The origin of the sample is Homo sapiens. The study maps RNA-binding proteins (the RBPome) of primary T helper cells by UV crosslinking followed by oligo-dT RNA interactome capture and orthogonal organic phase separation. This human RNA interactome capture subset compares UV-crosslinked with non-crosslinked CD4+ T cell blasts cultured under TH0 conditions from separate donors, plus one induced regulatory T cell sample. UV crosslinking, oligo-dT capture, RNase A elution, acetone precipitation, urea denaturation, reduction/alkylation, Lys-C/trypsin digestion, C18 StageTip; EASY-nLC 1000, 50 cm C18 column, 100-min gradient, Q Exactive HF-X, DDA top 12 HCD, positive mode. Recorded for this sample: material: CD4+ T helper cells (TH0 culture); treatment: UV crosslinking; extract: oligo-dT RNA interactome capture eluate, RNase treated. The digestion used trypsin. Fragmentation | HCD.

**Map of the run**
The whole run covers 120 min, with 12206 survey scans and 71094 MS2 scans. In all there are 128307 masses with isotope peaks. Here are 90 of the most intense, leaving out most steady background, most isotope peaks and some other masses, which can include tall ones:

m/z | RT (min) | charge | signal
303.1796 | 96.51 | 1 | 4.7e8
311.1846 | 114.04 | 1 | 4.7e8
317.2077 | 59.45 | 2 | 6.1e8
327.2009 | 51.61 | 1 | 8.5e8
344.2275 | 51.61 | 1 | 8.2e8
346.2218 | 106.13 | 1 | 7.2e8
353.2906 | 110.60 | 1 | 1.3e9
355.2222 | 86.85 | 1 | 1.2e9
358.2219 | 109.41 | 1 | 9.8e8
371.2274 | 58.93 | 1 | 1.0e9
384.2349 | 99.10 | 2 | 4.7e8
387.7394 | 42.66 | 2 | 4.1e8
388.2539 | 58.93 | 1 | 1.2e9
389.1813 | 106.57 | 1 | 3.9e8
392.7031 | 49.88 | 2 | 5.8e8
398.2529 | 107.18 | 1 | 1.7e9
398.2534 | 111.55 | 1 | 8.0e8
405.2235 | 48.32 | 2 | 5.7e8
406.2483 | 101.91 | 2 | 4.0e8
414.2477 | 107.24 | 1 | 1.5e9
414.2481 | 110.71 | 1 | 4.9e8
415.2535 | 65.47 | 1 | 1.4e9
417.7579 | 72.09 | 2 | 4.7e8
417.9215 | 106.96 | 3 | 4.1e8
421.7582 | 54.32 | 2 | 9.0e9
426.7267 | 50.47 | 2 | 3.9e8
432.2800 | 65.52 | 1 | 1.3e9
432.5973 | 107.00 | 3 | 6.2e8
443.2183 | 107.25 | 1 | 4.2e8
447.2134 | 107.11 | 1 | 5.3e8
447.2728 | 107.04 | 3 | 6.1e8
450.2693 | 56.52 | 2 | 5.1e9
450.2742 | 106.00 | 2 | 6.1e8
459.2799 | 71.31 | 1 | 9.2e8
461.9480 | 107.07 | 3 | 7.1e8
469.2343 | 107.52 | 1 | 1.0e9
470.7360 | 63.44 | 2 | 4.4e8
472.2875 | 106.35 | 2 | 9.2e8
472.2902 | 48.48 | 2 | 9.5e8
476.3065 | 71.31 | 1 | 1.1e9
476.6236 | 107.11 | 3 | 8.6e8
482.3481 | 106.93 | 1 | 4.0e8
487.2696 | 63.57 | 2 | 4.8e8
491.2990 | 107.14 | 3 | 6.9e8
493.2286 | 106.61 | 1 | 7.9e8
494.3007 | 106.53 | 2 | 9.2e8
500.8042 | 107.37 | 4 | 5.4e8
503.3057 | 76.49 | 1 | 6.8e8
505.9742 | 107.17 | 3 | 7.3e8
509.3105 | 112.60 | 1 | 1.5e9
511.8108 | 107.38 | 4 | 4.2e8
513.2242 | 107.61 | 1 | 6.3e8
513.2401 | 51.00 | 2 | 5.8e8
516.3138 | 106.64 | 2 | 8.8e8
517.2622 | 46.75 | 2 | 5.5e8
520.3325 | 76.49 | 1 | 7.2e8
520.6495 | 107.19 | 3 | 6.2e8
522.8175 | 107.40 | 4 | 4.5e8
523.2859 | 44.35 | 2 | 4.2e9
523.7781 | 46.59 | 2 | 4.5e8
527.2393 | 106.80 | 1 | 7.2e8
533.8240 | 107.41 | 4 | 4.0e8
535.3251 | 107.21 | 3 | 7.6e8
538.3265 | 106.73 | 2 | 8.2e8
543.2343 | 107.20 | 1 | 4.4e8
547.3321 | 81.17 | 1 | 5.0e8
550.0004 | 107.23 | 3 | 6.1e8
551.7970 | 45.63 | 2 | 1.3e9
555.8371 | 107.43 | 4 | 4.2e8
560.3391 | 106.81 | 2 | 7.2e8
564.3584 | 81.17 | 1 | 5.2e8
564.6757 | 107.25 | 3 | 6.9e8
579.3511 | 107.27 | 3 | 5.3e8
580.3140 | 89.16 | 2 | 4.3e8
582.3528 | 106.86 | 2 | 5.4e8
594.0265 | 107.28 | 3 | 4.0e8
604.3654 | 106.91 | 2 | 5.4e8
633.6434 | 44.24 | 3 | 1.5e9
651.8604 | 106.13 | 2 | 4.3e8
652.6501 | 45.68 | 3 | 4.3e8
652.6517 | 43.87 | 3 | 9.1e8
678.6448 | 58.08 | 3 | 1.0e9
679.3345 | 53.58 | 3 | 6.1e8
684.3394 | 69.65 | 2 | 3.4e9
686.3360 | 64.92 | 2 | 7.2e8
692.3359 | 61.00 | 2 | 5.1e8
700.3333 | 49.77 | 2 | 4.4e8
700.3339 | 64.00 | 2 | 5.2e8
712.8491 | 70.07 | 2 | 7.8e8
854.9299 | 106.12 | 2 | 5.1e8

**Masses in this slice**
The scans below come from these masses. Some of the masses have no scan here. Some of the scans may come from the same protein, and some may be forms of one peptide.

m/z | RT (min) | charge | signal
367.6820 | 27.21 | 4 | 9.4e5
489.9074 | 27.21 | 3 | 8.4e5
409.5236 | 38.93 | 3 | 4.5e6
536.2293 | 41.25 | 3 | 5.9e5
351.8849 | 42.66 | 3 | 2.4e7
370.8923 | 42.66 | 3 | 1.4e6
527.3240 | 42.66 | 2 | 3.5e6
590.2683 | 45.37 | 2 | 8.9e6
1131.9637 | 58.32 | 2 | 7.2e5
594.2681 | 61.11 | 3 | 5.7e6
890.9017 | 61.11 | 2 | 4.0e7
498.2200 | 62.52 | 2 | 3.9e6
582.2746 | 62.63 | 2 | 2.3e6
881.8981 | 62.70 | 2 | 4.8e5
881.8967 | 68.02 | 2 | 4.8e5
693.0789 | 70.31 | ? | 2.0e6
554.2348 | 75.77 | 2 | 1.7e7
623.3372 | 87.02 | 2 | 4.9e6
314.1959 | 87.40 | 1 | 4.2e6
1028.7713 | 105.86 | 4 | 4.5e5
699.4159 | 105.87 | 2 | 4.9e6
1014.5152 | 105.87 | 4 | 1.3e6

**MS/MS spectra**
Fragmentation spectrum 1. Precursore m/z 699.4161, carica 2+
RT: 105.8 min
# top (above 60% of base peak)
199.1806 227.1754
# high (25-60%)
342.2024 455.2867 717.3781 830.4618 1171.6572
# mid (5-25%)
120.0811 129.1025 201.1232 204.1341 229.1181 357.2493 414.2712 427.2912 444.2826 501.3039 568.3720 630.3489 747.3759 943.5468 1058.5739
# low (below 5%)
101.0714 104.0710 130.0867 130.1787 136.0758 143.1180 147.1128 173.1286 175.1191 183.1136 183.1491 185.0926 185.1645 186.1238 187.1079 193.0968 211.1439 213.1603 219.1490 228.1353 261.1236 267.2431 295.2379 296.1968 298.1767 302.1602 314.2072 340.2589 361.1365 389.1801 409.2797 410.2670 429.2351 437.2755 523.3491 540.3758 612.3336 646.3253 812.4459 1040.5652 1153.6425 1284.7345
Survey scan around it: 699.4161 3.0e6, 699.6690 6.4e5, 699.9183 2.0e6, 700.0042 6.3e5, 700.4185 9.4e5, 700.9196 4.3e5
Top hit: IILDLISE[+57.0215]SPIK
Reliability: 55%
Fragment annotation: 129.10 y1-H2O, 130.09 y1-NH3, 147.11 y1, 173.13 internal IS-CO, 183.11 internal IS-H2O, 183.15 internal PI-CO, 185.09 internal SP, 199.18 a2, 201.12 internal IS, 211.14 internal PI, 227.18 b2, 229.12 internal LD, 296.20 internal LIS-H2O, 298.18 internal SPI, 314.21 internal LIS, 340.26 b3, 342.20 internal ILD, 357.25 y3, 361.14 internal SE[+57.0215]S, 427.29 a4, 429.24 internal DLIS, 437.28 b4-H2O, 444.28 y4, 455.29 b4, 540.38 a5, 568.37 b5, 612.33 y5-H2O, 630.35 y5, 717.38 y6, 812.45 y7-H2O, 830.46 y7, 943.55 y8, 1040.57 y9-H2O, 1058.57 y9, 1153.64 y10-H2O, 1171.66 y10, 1284.73 y11

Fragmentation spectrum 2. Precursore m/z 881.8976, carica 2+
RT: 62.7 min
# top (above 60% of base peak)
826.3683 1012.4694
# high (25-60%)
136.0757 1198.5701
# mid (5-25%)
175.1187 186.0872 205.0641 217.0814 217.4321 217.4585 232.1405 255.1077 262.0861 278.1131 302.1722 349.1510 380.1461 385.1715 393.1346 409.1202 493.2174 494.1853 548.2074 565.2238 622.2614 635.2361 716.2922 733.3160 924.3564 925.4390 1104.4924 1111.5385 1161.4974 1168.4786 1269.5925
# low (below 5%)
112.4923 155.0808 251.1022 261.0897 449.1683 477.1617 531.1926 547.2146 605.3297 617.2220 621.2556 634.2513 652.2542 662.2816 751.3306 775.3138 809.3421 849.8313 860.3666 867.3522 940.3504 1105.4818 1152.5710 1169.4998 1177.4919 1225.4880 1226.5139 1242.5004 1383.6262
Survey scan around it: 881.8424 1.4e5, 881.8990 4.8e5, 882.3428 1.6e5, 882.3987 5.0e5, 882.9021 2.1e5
Top hit: TDYNASVSVPD[-18.0106]SSGPER
Reliability: 45%
Other possibilities: TDYNASVSVPDSSGPE[-18.0106]R [15%]; TDYNASVSVPDS[-18.0106]SGPER [10%]; TDYNASVSVPDSS[-18.0106]GPER [10%]
Fragment annotation for the first candidate: 136.08 imm(Y), 155.08 internal GP, 175.12 y1, 186.09 internal NA, 217.08 b2, 278.11 internal YN, 349.15 internal YNA, 380.15 b3, 477.16 b4-NH3, 494.19 b4, 547.21 b5-H2O, 565.22 b5, 634.25 b6-H2O, 635.24 b6-NH3, 652.25 b6, 733.32 b7-H2O, 751.33 b7, 809.34 y8-NH3, 826.37 y8, 925.44 y9, 1012.47 y10, 1111.54 y11, 1198.57 y12, 1269.59 y13

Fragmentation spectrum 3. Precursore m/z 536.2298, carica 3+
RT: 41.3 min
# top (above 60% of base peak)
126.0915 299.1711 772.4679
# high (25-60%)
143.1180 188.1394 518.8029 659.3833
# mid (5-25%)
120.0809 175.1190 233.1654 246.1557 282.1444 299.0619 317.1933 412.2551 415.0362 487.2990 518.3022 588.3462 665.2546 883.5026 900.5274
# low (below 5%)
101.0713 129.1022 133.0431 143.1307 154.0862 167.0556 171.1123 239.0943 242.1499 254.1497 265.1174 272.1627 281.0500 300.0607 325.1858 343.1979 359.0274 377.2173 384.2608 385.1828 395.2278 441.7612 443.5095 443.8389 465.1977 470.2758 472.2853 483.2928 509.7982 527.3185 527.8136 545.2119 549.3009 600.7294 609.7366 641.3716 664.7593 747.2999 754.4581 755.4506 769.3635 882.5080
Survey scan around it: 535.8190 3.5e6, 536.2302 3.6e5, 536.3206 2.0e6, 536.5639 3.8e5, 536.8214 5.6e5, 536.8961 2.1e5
Top hit: LFQEC[+57.0215]C[+57.0215]PH[+57.0215]STDR
Reliability: 30%
Other possibilities: LFQEC[+57.0215]C[+57.0215]PHSTD[+57.0215]R [5%]
Fragment annotation for the first candidate: 101.07 imm(Q), 120.08 imm(F), 133.04 imm(C(cam)), 175.12 y1, 233.17 a2, 385.18 y6^2+, 465.20 y7^2+, 545.21 y8^2+, 600.73 y9-H2O^2+, 609.74 y9^2+, 664.76 y10-H2O^2+, 665.25 y10-NH3^2+, 747.30 y11^2+, 769.36 y6

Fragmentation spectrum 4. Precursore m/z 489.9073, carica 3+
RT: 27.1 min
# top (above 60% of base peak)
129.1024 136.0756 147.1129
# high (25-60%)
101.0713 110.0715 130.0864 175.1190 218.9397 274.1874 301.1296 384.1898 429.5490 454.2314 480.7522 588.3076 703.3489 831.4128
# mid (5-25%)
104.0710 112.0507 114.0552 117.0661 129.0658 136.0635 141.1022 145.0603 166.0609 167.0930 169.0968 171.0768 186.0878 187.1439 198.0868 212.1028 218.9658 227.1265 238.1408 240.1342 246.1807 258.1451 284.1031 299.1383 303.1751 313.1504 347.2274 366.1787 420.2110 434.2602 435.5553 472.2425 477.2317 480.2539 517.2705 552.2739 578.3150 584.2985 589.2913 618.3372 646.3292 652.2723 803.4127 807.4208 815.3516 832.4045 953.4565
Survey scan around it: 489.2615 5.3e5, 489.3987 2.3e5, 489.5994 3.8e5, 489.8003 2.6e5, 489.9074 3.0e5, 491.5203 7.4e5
Top hit: YHTINGH[+57.0215]NAEVR
Reliability: 70%
Fragment annotation: 110.07 imm(H), 136.08 imm(Y), 175.12 y1, 274.19 y2, 301.13 b2, 420.21 y7^2+, 435.56 y11^3+, 477.23 y8^2+, 584.30 y10^2+, 588.31 y5, 953.46 y8

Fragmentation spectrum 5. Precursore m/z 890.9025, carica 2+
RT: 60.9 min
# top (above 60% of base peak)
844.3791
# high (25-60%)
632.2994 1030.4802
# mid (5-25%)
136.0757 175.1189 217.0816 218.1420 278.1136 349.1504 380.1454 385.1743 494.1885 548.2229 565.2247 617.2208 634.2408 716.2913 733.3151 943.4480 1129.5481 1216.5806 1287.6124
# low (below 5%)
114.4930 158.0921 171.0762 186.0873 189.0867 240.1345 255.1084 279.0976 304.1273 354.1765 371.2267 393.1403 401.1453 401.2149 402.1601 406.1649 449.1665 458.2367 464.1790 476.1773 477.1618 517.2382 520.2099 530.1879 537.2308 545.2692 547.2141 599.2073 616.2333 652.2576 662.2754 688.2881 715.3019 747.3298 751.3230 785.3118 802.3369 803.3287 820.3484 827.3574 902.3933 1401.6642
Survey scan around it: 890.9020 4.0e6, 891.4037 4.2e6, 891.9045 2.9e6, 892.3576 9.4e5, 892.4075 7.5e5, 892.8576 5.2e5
Top hit: TDYNASVSVPDSSGPER
Reliability: 99%
Fragment annotation: 136.08 imm(Y), 158.09 y1-NH3, 175.12 y1, 186.09 internal NA, 189.09 a2, 217.08 b2, 278.11 internal YN, 279.10 internal DY, 349.15 internal YNA, 380.15 b3, 393.14 internal DYN, 401.21 y3, 458.24 y4, 464.18 internal DYNA, 476.18 b4-H2O, 477.16 b4-NH3, 494.19 b4, 537.23 a5, 545.27 y5, 547.21 b5-H2O, 565.22 b5, 632.30 y6, 634.24 b6-H2O, 652.26 b6, 733.32 b7-H2O, 747.33 y7, 751.32 b7, 820.35 b8-H2O, 827.36 y8-NH3, 844.38 y8, 943.45 y9, 1030.48 y10, 1129.55 y11, 1216.58 y12, 1287.61 y13, 1401.66 y14

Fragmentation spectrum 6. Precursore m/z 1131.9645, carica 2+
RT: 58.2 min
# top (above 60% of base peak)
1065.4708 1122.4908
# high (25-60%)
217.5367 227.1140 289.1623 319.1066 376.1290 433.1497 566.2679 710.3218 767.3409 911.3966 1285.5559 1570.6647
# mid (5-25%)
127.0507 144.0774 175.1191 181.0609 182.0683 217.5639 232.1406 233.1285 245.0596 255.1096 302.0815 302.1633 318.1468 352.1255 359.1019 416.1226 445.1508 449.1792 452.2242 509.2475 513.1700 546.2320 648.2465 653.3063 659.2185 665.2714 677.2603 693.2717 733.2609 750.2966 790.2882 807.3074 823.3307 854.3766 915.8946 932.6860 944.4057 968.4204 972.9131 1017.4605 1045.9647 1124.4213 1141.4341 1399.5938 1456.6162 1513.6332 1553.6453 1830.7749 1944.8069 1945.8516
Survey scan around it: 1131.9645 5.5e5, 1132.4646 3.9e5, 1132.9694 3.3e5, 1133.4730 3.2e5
Top hit: [+57.0215]-NM[+15.9949]GGPYGGGNYGPGGSGGSGGYGGR
Reliability: 30%
Fragment annotation: 144.08 a1, 175.12 y1, 232.14 y2, 255.11 b2-CH4SO, 289.16 y3, 302.08 b2-NH3, 318.15 internal GPY, 319.11 b2, 359.10 b3-NH3, 376.13 b3, 416.12 b4-NH3, 433.15 b4, 452.22 y4, 509.25 y5, 513.17 b5-NH3, 546.23 internal PYGGGN, 566.27 y6, 653.31 y7, 665.27 a6, 693.27 b6, 710.32 y8, 733.26 b7-NH3, 767.34 y9, 790.29 b8-NH3, 807.31 b8, 854.38 y10, 911.40 y11, 915.89 y21^2+, 944.41 y22^2+, 968.42 y12, 972.91 y23^2+, 1065.47 y13, 1122.49 y14, 1124.42 b11-NH3, 1141.43 b11, 1285.56 y15, 1399.59 y16, 1456.62 y17, 1513.63 y18, 1553.65 y19-NH3, 1570.66 y19, 1830.77 y21, 1944.81 y23

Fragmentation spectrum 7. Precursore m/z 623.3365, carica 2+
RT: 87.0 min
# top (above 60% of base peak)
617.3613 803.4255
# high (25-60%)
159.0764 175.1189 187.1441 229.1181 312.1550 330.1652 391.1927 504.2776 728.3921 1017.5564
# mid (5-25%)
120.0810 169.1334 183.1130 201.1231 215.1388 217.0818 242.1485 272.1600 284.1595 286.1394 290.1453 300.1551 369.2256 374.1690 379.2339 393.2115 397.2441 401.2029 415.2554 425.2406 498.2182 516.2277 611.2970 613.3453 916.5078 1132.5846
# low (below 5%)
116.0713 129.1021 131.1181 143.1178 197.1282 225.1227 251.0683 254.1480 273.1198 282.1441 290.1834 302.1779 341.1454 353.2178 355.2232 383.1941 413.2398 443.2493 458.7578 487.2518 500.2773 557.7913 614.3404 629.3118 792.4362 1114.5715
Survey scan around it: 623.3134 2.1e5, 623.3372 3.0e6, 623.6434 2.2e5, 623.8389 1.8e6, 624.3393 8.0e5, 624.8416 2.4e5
Top hit: IDTIE[+57.0215]IITDR
Reliability: 90%
Fragment annotation: 175.12 y1, 187.14 internal TI-CO, 197.13 internal TI-H2O, 201.12 a2, 215.14 internal TI, 217.08 internal DT, 229.12 b2, 272.16 internal IE[+57.0215]-CO, 273.12 y2-NH3, 282.14 internal IE[+57.0215]-H2O, 290.15 y2, 300.16 internal IE[+57.0215], 312.16 b3-H2O, 330.17 b3, 374.17 y3-NH3, 383.19 internal TIE[+57.0215]-H2O, 391.19 y3, 393.21 y6-H2O^2+, 401.20 internal TIE[+57.0215], 413.24 internal IE[+57.0215]I, 415.26 a4, 425.24 b4-H2O, 443.25 b4, 458.76 y7^2+, 487.25 y4-NH3, 500.28 y8-H2O^2+, 504.28 y4, 516.23 internal DTIE[+57.0215], 557.79 y9-H2O^2+, 611.30 b5-H2O, 617.36 y5, 629.31 b5, 803.43 y6, 916.51 y7, 1017.56 y8, 1114.57 y9-H2O, 1132.58 y9

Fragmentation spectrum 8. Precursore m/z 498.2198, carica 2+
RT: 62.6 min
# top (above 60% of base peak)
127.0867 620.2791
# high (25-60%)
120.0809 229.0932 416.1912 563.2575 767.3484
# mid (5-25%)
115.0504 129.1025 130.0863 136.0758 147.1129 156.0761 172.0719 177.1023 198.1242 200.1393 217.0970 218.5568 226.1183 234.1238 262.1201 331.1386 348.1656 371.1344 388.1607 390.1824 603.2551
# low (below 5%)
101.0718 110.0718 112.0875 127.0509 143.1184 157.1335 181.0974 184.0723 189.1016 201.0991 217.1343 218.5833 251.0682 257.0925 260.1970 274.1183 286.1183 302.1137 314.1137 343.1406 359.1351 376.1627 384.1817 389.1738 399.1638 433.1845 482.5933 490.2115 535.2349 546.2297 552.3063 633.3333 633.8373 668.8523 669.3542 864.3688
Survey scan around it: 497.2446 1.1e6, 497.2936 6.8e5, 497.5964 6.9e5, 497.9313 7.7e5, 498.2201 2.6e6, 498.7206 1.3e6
Top hit: GGNFGFGD[-18.0106]SR
Reliability: 70%
Other possibilities: GGNFGFGDS[-18.0106]R [15%]
Fragment annotation for the first candidate: 112.09 imm(R-NH3), 115.05 b2, 120.08 imm(F), 172.07 internal GN, 201.10 a3, 229.09 b3, 234.12 internal NF-CO, 262.12 internal NF, 302.11 internal FGD[-18.0106], 348.17 a4, 359.14 b4-NH3, 376.16 b4, 384.18 y7^2+, 399.16 y4-NH3, 416.19 y4, 433.18 b5, 546.23 y5-NH3, 563.26 y5, 603.26 y6-NH3, 620.28 y6, 767.35 y7, 864.37 y8-NH3

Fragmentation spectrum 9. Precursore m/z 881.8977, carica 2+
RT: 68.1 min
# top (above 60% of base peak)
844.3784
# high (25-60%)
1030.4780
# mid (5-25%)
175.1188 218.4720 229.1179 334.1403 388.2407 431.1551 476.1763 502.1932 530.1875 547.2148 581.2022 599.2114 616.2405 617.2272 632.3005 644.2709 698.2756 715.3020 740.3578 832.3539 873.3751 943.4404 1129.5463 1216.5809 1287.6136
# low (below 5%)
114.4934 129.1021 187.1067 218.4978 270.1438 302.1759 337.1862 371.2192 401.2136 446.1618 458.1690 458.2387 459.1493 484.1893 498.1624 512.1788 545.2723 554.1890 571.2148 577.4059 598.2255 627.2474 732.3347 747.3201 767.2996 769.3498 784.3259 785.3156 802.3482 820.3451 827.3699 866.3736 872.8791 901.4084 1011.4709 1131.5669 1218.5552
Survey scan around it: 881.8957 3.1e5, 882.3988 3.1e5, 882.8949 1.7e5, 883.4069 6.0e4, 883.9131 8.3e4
Against scan 5, this peptide measures about 18.01 Da lighter. The peaks in common include scan 5's y6, y7, y8, y9, y10, y11, y12 and y13. Moved by the same mass: scan 5's b4 to 476.18, b5 to 547.21.
Top hit: TD[-18.0106]YNASVSVPDSSGPER
Reliability: 55%
Other possibilities: T[-18.0106]DYNASVSVPDSSGPER [35%]
Fragment annotation for the first candidate: 175.12 y1, 187.11 internal SV, 334.14 a3, 401.21 y3, 458.17 b4-H2O, 458.24 y4, 459.15 b4-NH3, 476.18 b4, 530.19 b5-NH3, 545.27 y5, 547.21 b5, 616.24 b6-H2O, 632.30 y6, 715.30 b7-H2O, 747.32 y7, 820.35 b8, 844.38 y8, 873.38 p-NH3^2+, 901.41 b9-H2O, 943.44 y9, 1030.48 y10, 1129.55 y11, 1216.58 y12, 1287.61 y13

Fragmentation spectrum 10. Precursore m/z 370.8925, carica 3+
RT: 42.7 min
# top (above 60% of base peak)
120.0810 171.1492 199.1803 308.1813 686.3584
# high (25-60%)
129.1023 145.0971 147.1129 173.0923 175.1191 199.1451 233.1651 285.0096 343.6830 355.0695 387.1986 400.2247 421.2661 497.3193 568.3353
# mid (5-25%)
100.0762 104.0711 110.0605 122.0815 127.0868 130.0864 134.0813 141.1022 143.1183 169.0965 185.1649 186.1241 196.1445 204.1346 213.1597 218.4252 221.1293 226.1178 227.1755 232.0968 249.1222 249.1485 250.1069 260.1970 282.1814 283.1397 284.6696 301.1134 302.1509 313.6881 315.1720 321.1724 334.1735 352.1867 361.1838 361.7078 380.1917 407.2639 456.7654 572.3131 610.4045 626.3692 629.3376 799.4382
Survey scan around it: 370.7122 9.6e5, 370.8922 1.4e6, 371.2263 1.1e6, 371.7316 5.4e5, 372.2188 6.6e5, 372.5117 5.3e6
Top hit: VVLIGGK[+57.0215]PDR
Reliability: 85%
Fragment annotation: 171.15 a2, 175.12 y1, 199.15 b2, 315.17 y5^2+, 343.68 y6^2+, 387.20 y3, 400.22 y7^2+, 456.77 y8^2+, 572.31 y4, 629.34 y5, 686.36 y6, 799.44 y7

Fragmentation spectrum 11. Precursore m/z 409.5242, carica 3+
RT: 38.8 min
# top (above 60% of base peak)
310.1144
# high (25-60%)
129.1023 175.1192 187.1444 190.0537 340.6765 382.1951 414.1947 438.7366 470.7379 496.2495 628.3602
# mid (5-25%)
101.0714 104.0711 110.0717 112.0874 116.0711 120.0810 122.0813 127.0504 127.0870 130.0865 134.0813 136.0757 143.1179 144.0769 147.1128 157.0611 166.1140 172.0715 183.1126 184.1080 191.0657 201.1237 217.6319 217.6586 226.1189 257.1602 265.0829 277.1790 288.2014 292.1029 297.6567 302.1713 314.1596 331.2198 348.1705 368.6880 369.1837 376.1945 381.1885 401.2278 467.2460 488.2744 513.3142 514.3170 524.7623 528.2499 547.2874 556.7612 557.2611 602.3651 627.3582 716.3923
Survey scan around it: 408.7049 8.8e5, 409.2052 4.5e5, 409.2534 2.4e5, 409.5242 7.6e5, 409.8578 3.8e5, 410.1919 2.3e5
Top hit: [+57.0215]-GGDLM[+15.9949]AYDRR
Reliability: 85%
Fragment annotation: 112.09 imm(R-NH3), 136.08 imm(Y), 144.08 a2, 166.11 y2^2+, 172.07 b2, 175.12 y1, 314.16 y7^3+, 331.22 y2, 340.68 y5^2+, 382.20 y6-CH4SO^2+, 414.19 y6^2+, 438.74 y7-CH4SO^2+, 470.74 y7^2+, 496.25 y8-CH4SO^2+, 524.76 y9-CH4SO^2+, 528.25 y8^2+, 556.76 y9^2+, 557.26 y9^2+ isotope

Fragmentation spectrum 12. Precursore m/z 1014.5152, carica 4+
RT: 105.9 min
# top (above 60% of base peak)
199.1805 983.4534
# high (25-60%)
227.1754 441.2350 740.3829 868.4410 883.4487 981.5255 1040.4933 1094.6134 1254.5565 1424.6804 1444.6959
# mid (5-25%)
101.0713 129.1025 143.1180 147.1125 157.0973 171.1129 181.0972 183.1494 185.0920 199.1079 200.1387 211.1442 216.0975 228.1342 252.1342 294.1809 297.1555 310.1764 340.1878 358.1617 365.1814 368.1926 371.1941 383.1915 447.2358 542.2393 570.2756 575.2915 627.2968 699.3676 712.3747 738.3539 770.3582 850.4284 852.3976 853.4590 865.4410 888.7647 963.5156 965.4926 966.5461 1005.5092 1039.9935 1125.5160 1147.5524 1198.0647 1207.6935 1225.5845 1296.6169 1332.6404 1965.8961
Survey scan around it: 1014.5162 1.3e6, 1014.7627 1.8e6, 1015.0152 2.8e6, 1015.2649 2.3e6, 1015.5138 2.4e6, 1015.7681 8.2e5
Top hit: IIPTLEEGLQLPSPTATSQLPLESDAVEC[+57.0215]LNYQHYK
Reliability: 99%
Fragment annotation: 101.07 imm(Q), 129.10 y1-H2O, 143.12 internal GL-CO, 147.11 y1, 157.10 internal PS-CO, 171.11 internal GL, 181.10 internal PT-H2O, 183.15 internal IP-CO, 185.09 internal PS, 199.11 internal PT, 199.18 a2, 200.14 internal LN-CO, 211.14 internal IP, 216.10 internal SQ, 227.18 b2, 228.13 internal LN, 310.18 y2, 340.19 internal PLE, 371.19 internal PTAT, 383.19 internal PSPT, 441.24 internal PTLE, 447.24 y3, 570.28 internal PTLEE, 575.29 y4, 627.30 internal PTLEEG, 738.35 y5, 770.36 y12^2+, 852.40 y6, 853.46 b8, 888.76 y23^3+, 965.49 y7, 966.55 b9, 983.45 y16^2+, 1039.99 y17^2+, 1040.49 y17^2+ isotope, 1094.61 b10, 1125.52 y8, 1147.55 y19^2+, 1198.06 y20^2+, 1207.69 b11, 1254.56 y9, 1332.64 y23^2+, 1424.68 y11, 1965.90 y16

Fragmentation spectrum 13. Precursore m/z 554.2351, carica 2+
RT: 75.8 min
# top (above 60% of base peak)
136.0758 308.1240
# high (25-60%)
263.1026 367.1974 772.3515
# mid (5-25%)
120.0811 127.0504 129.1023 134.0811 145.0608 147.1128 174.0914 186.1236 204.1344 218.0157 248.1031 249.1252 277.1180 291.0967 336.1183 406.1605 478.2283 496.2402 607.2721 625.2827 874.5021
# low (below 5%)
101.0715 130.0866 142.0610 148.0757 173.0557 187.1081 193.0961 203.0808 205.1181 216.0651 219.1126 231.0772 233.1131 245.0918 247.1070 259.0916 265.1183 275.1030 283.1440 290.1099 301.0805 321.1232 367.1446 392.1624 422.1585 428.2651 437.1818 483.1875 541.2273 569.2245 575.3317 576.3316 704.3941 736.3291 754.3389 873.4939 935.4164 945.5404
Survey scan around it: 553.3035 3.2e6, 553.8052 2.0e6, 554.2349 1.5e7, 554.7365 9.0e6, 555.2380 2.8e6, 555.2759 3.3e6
Top hit: [+57.0215]-DYFEEYGK
Reliability: 75%
Other possibilities: D[+57.0215]YFEEYGK [15%]
Fragment annotation for the first candidate: 120.08 imm(F), 129.10 y1-H2O, 130.09 y1-NH3, 136.08 imm(Y), 145.06 a1, 147.11 y1, 173.06 b1, 186.12 y2-H2O, 187.11 y2-NH3, 204.13 y2, 249.13 internal FE-CO, 259.09 internal EE, 277.12 internal FE, 308.12 a2, 336.12 b2, 367.20 y3, 406.16 internal FEE, 422.16 internal EEY, 478.23 y4-H2O, 483.19 b3, 496.24 y4, 569.22 internal YFEE, 607.27 y5-H2O, 625.28 y5, 754.34 y6-H2O, 772.35 y6, 935.42 y7

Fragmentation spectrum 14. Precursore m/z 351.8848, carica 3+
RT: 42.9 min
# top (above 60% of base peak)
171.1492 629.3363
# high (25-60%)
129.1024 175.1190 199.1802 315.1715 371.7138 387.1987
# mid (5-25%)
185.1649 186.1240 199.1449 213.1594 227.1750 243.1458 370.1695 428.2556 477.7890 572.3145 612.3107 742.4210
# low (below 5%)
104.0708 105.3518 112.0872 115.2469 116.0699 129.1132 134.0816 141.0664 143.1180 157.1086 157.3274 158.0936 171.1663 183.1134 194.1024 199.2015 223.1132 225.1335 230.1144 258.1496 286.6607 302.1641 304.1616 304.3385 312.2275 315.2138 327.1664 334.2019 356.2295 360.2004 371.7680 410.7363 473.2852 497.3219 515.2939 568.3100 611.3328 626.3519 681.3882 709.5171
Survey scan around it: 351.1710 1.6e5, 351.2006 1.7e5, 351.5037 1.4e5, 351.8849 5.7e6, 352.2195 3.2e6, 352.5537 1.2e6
Against scan 10, the neutral mass is about 57.02 Da lighter. The peaks in common include scan 10's b2, y1 and y3. Moved by the same mass, divided by the ion's charge: scan 10's y4 to 515.29, y5 to 572.31, y5^2+ to 286.66, y6 to 629.34, y6^2+ to 315.17.
Top hit: VVLIGGKPDR
Reliability: 99%
Fragment annotation: 112.09 imm(R-NH3), 129.11 imm(R), 157.11 y1-H2O, 158.09 y1-NH3, 171.15 a2, 175.12 y1, 185.16 internal VL-CO, 186.12 internal GK, 194.10 y3^2+, 199.14 b2, 199.18 internal LI-CO, 213.16 internal VL, 227.18 internal LI, 243.15 internal GGK, 258.15 y4^2+, 286.66 y5^2+, 312.23 b3, 315.17 y6^2+, 356.23 internal IGGK, 370.17 y3-NH3, 371.71 y7^2+, 387.20 y3, 428.26 y8^2+, 477.79 y9^2+, 515.29 y4, 572.31 y5, 612.31 y6-NH3, 629.34 y6, 742.42 y7

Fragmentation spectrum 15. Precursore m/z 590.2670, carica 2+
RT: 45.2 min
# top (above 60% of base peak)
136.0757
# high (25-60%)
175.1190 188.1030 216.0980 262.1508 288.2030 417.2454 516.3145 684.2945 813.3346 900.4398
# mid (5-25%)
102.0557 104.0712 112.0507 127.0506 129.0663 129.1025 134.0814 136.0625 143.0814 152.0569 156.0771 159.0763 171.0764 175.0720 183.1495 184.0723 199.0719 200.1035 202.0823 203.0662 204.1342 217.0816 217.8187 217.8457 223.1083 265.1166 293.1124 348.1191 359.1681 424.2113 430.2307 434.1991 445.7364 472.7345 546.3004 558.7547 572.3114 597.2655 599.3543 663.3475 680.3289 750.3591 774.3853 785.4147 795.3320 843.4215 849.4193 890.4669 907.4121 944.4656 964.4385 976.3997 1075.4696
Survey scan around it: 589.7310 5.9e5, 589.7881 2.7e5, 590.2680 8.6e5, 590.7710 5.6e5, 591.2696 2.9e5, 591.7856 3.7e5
Top hit: NTDE[+57.0215]M[+15.9949]VELR
Reliability: 60%
Other possibilities: NTD[+57.0215]EM[+15.9949]VELR [15%]
Fragment annotation for the first candidate: 102.06 imm(E), 175.12 y1, 188.10 a2, 199.07 b2-NH3, 216.10 b2, 288.20 y2, 417.25 y3, 516.31 y4, 599.35 y5-CH4SO, 663.35 y5, 785.41 y6-CH4SO, 849.42 y6, 900.44 y7-CH4SO, 964.44 y7

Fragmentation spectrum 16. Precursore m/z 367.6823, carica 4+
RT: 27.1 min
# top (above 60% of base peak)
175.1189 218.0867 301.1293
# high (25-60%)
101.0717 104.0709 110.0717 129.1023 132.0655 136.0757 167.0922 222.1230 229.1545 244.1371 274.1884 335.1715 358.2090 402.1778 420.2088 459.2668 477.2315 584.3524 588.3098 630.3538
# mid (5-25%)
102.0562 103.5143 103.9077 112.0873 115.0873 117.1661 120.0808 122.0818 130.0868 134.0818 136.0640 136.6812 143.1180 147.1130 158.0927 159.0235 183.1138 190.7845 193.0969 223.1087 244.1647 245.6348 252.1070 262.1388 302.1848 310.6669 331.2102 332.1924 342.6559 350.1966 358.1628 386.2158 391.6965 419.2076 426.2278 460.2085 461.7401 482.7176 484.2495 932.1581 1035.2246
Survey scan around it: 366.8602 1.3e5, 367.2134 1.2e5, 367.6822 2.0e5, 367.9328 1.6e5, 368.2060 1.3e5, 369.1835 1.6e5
Top hit: YHTINGH[+57.0215]NAEVR
Reliability: 75%
Fragment annotation: 102.06 imm(E), 110.07 imm(H), 112.09 imm(R-NH3), 136.08 imm(Y), 158.09 y1-NH3, 175.12 y1, 274.19 y2, 301.13 b2, 391.70 y6^2+, 402.18 b3, 420.21 y7^2+, 477.23 y8^2+, 588.31 y5

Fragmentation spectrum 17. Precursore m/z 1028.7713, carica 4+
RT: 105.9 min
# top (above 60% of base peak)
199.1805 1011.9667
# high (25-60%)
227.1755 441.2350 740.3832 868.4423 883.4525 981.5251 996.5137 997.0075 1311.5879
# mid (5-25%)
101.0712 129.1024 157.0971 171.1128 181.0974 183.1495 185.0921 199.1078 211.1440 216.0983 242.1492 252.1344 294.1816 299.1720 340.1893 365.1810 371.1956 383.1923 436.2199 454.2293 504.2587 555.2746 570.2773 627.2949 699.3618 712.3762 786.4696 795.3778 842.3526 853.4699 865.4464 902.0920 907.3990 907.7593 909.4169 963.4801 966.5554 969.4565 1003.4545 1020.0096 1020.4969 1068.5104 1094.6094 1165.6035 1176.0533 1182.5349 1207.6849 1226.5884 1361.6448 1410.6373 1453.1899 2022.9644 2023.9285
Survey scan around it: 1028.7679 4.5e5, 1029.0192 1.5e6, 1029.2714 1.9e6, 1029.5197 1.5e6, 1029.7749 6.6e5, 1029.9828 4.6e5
Top hit: IIPTLEEGLQLPSPTATSQLPLESDAVEC[+57.0215]LNYQH[+57.0215]YK
Reliability: 40%
Fragment annotation: 101.07 imm(Q), 129.10 y1-H2O, 199.18 a2, 227.18 b2, 299.17 internal GLQ, 340.19 internal PLE, 371.20 internal PTAT, 383.19 internal PSPT, 441.24 internal PTLE, 454.23 internal PSPTA, 504.26 y3, 555.27 internal PSPTAT, 570.28 internal PTLEE, 627.29 internal PTLEEG, 795.38 y5, 853.47 b8, 907.76 y23^3+, 909.42 y6, 966.56 b9, 1003.45 y16-NH3^2+, 1011.97 y16^2+, 1068.51 y17^2+, 1094.61 b10, 1176.05 y19^2+, 1182.53 y8, 1207.68 b11, 1226.59 y20^2+, 1311.59 y9, 1410.64 y10, 1453.19 y25^2+

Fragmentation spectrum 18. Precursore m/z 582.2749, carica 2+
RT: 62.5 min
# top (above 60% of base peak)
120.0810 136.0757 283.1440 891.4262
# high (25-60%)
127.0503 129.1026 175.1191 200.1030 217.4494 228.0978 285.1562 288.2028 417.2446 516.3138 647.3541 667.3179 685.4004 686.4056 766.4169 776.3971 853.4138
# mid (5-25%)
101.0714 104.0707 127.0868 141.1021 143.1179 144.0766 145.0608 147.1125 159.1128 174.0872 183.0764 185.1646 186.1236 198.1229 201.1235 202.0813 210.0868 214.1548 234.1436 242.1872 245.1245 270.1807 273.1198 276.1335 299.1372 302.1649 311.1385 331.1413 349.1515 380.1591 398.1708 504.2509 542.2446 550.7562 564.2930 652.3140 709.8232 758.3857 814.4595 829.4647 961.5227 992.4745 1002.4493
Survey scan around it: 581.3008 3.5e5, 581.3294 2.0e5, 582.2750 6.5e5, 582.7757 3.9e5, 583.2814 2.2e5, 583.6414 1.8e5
Top hit: [+57.0215]-NTDEMVELR
Reliability: 85%
Fragment annotation: 144.08 a1, 175.12 y1, 245.12 a2, 273.12 b2, 288.20 y2, 417.24 y3, 516.31 y4, 647.35 y5, 758.39 y6-H2O, 776.40 y6, 891.43 y7, 992.47 y8

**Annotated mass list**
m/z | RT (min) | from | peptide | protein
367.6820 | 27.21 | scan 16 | YHTINGH[+57.0215]NAEVR (uncertain) | HNRNPA2B1, if the peptide is right
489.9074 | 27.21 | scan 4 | YHTINGH[+57.0215]NAEVR (uncertain) | HNRNPA2B1, if the peptide is right
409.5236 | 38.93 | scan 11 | [+57.0215]-GGDLM[+15.9949]AYDRR | HNRNPK
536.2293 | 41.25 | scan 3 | LFQEC[+57.0215]C[+57.0215]PH[+57.0215]STDR (only a guess) | HNRNPK, if the peptide is right
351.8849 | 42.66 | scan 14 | VVLIGGKPDR | HNRNPK
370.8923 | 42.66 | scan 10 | VVLIGGK[+57.0215]PDR | HNRNPK
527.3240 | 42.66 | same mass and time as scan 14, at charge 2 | VVLIGGKPDR | HNRNPK
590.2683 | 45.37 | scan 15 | NTDE[+57.0215]M[+15.9949]VELR (uncertain) | HNRNPK, if the peptide is right
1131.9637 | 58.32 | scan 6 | [+57.0215]-NM[+15.9949]GGPYGGGNYGPGGSGGSGGYGGR (only a guess) | HNRNPA2B1, if the peptide is right
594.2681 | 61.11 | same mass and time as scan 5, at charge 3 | TDYNASVSVPDSSGPER | HNRNPK
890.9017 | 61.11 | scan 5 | TDYNASVSVPDSSGPER | HNRNPK
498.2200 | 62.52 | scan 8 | GGNFGFGD[-18.0106]SR (site uncertain) | HNRNPA2B1
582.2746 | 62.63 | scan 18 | [+57.0215]-NTDEMVELR | HNRNPK
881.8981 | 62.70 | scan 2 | TDYNASVSVPD[-18.0106]SSGPER (site uncertain) | HNRNPK
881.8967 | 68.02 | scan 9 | TD[-18.0106]YNASVSVPDSSGPER (site uncertain) | HNRNPK
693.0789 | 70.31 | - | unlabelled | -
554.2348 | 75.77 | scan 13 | [+57.0215]-DYFEEYGK (site uncertain) | HNRNPA2B1
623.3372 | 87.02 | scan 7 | IDTIE[+57.0215]IITDR | HNRNPA2B1
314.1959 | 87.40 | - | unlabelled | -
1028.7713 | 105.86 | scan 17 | IIPTLEEGLQLPSPTATSQLPLESDAVEC[+57.0215]LNYQH[+57.0215]YK (only a guess) | HNRNPK, if the peptide is right
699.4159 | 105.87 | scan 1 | IILDLISE[+57.0215]SPIK (uncertain) | HNRNPK, if the peptide is right
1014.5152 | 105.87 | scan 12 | IIPTLEEGLQLPSPTATSQLPLESDAVEC[+57.0215]LNYQHYK | HNRNPK

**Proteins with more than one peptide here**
- Scans 2, 5, 9, 10, 11, 12, 14 and 18: 5 peptides of Heterogeneous nuclear ribonucleoprotein K (HNRNPK, P61978). These scans cover residues 38-46, 70-86, 104-139, 192-201 and 317-326 of its 463 residues. Scans 1, 3, 15 and 17 may belong here too.
- Scans 7, 8 and 13: 3 peptides of Heterogeneous nuclear ribonucleoproteins A2/B1 (HNRNPA2B1, P22626). These scans cover residues 130-147 and 204-213 of its 353 residues. Scans 4, 6 and 16 may belong here too.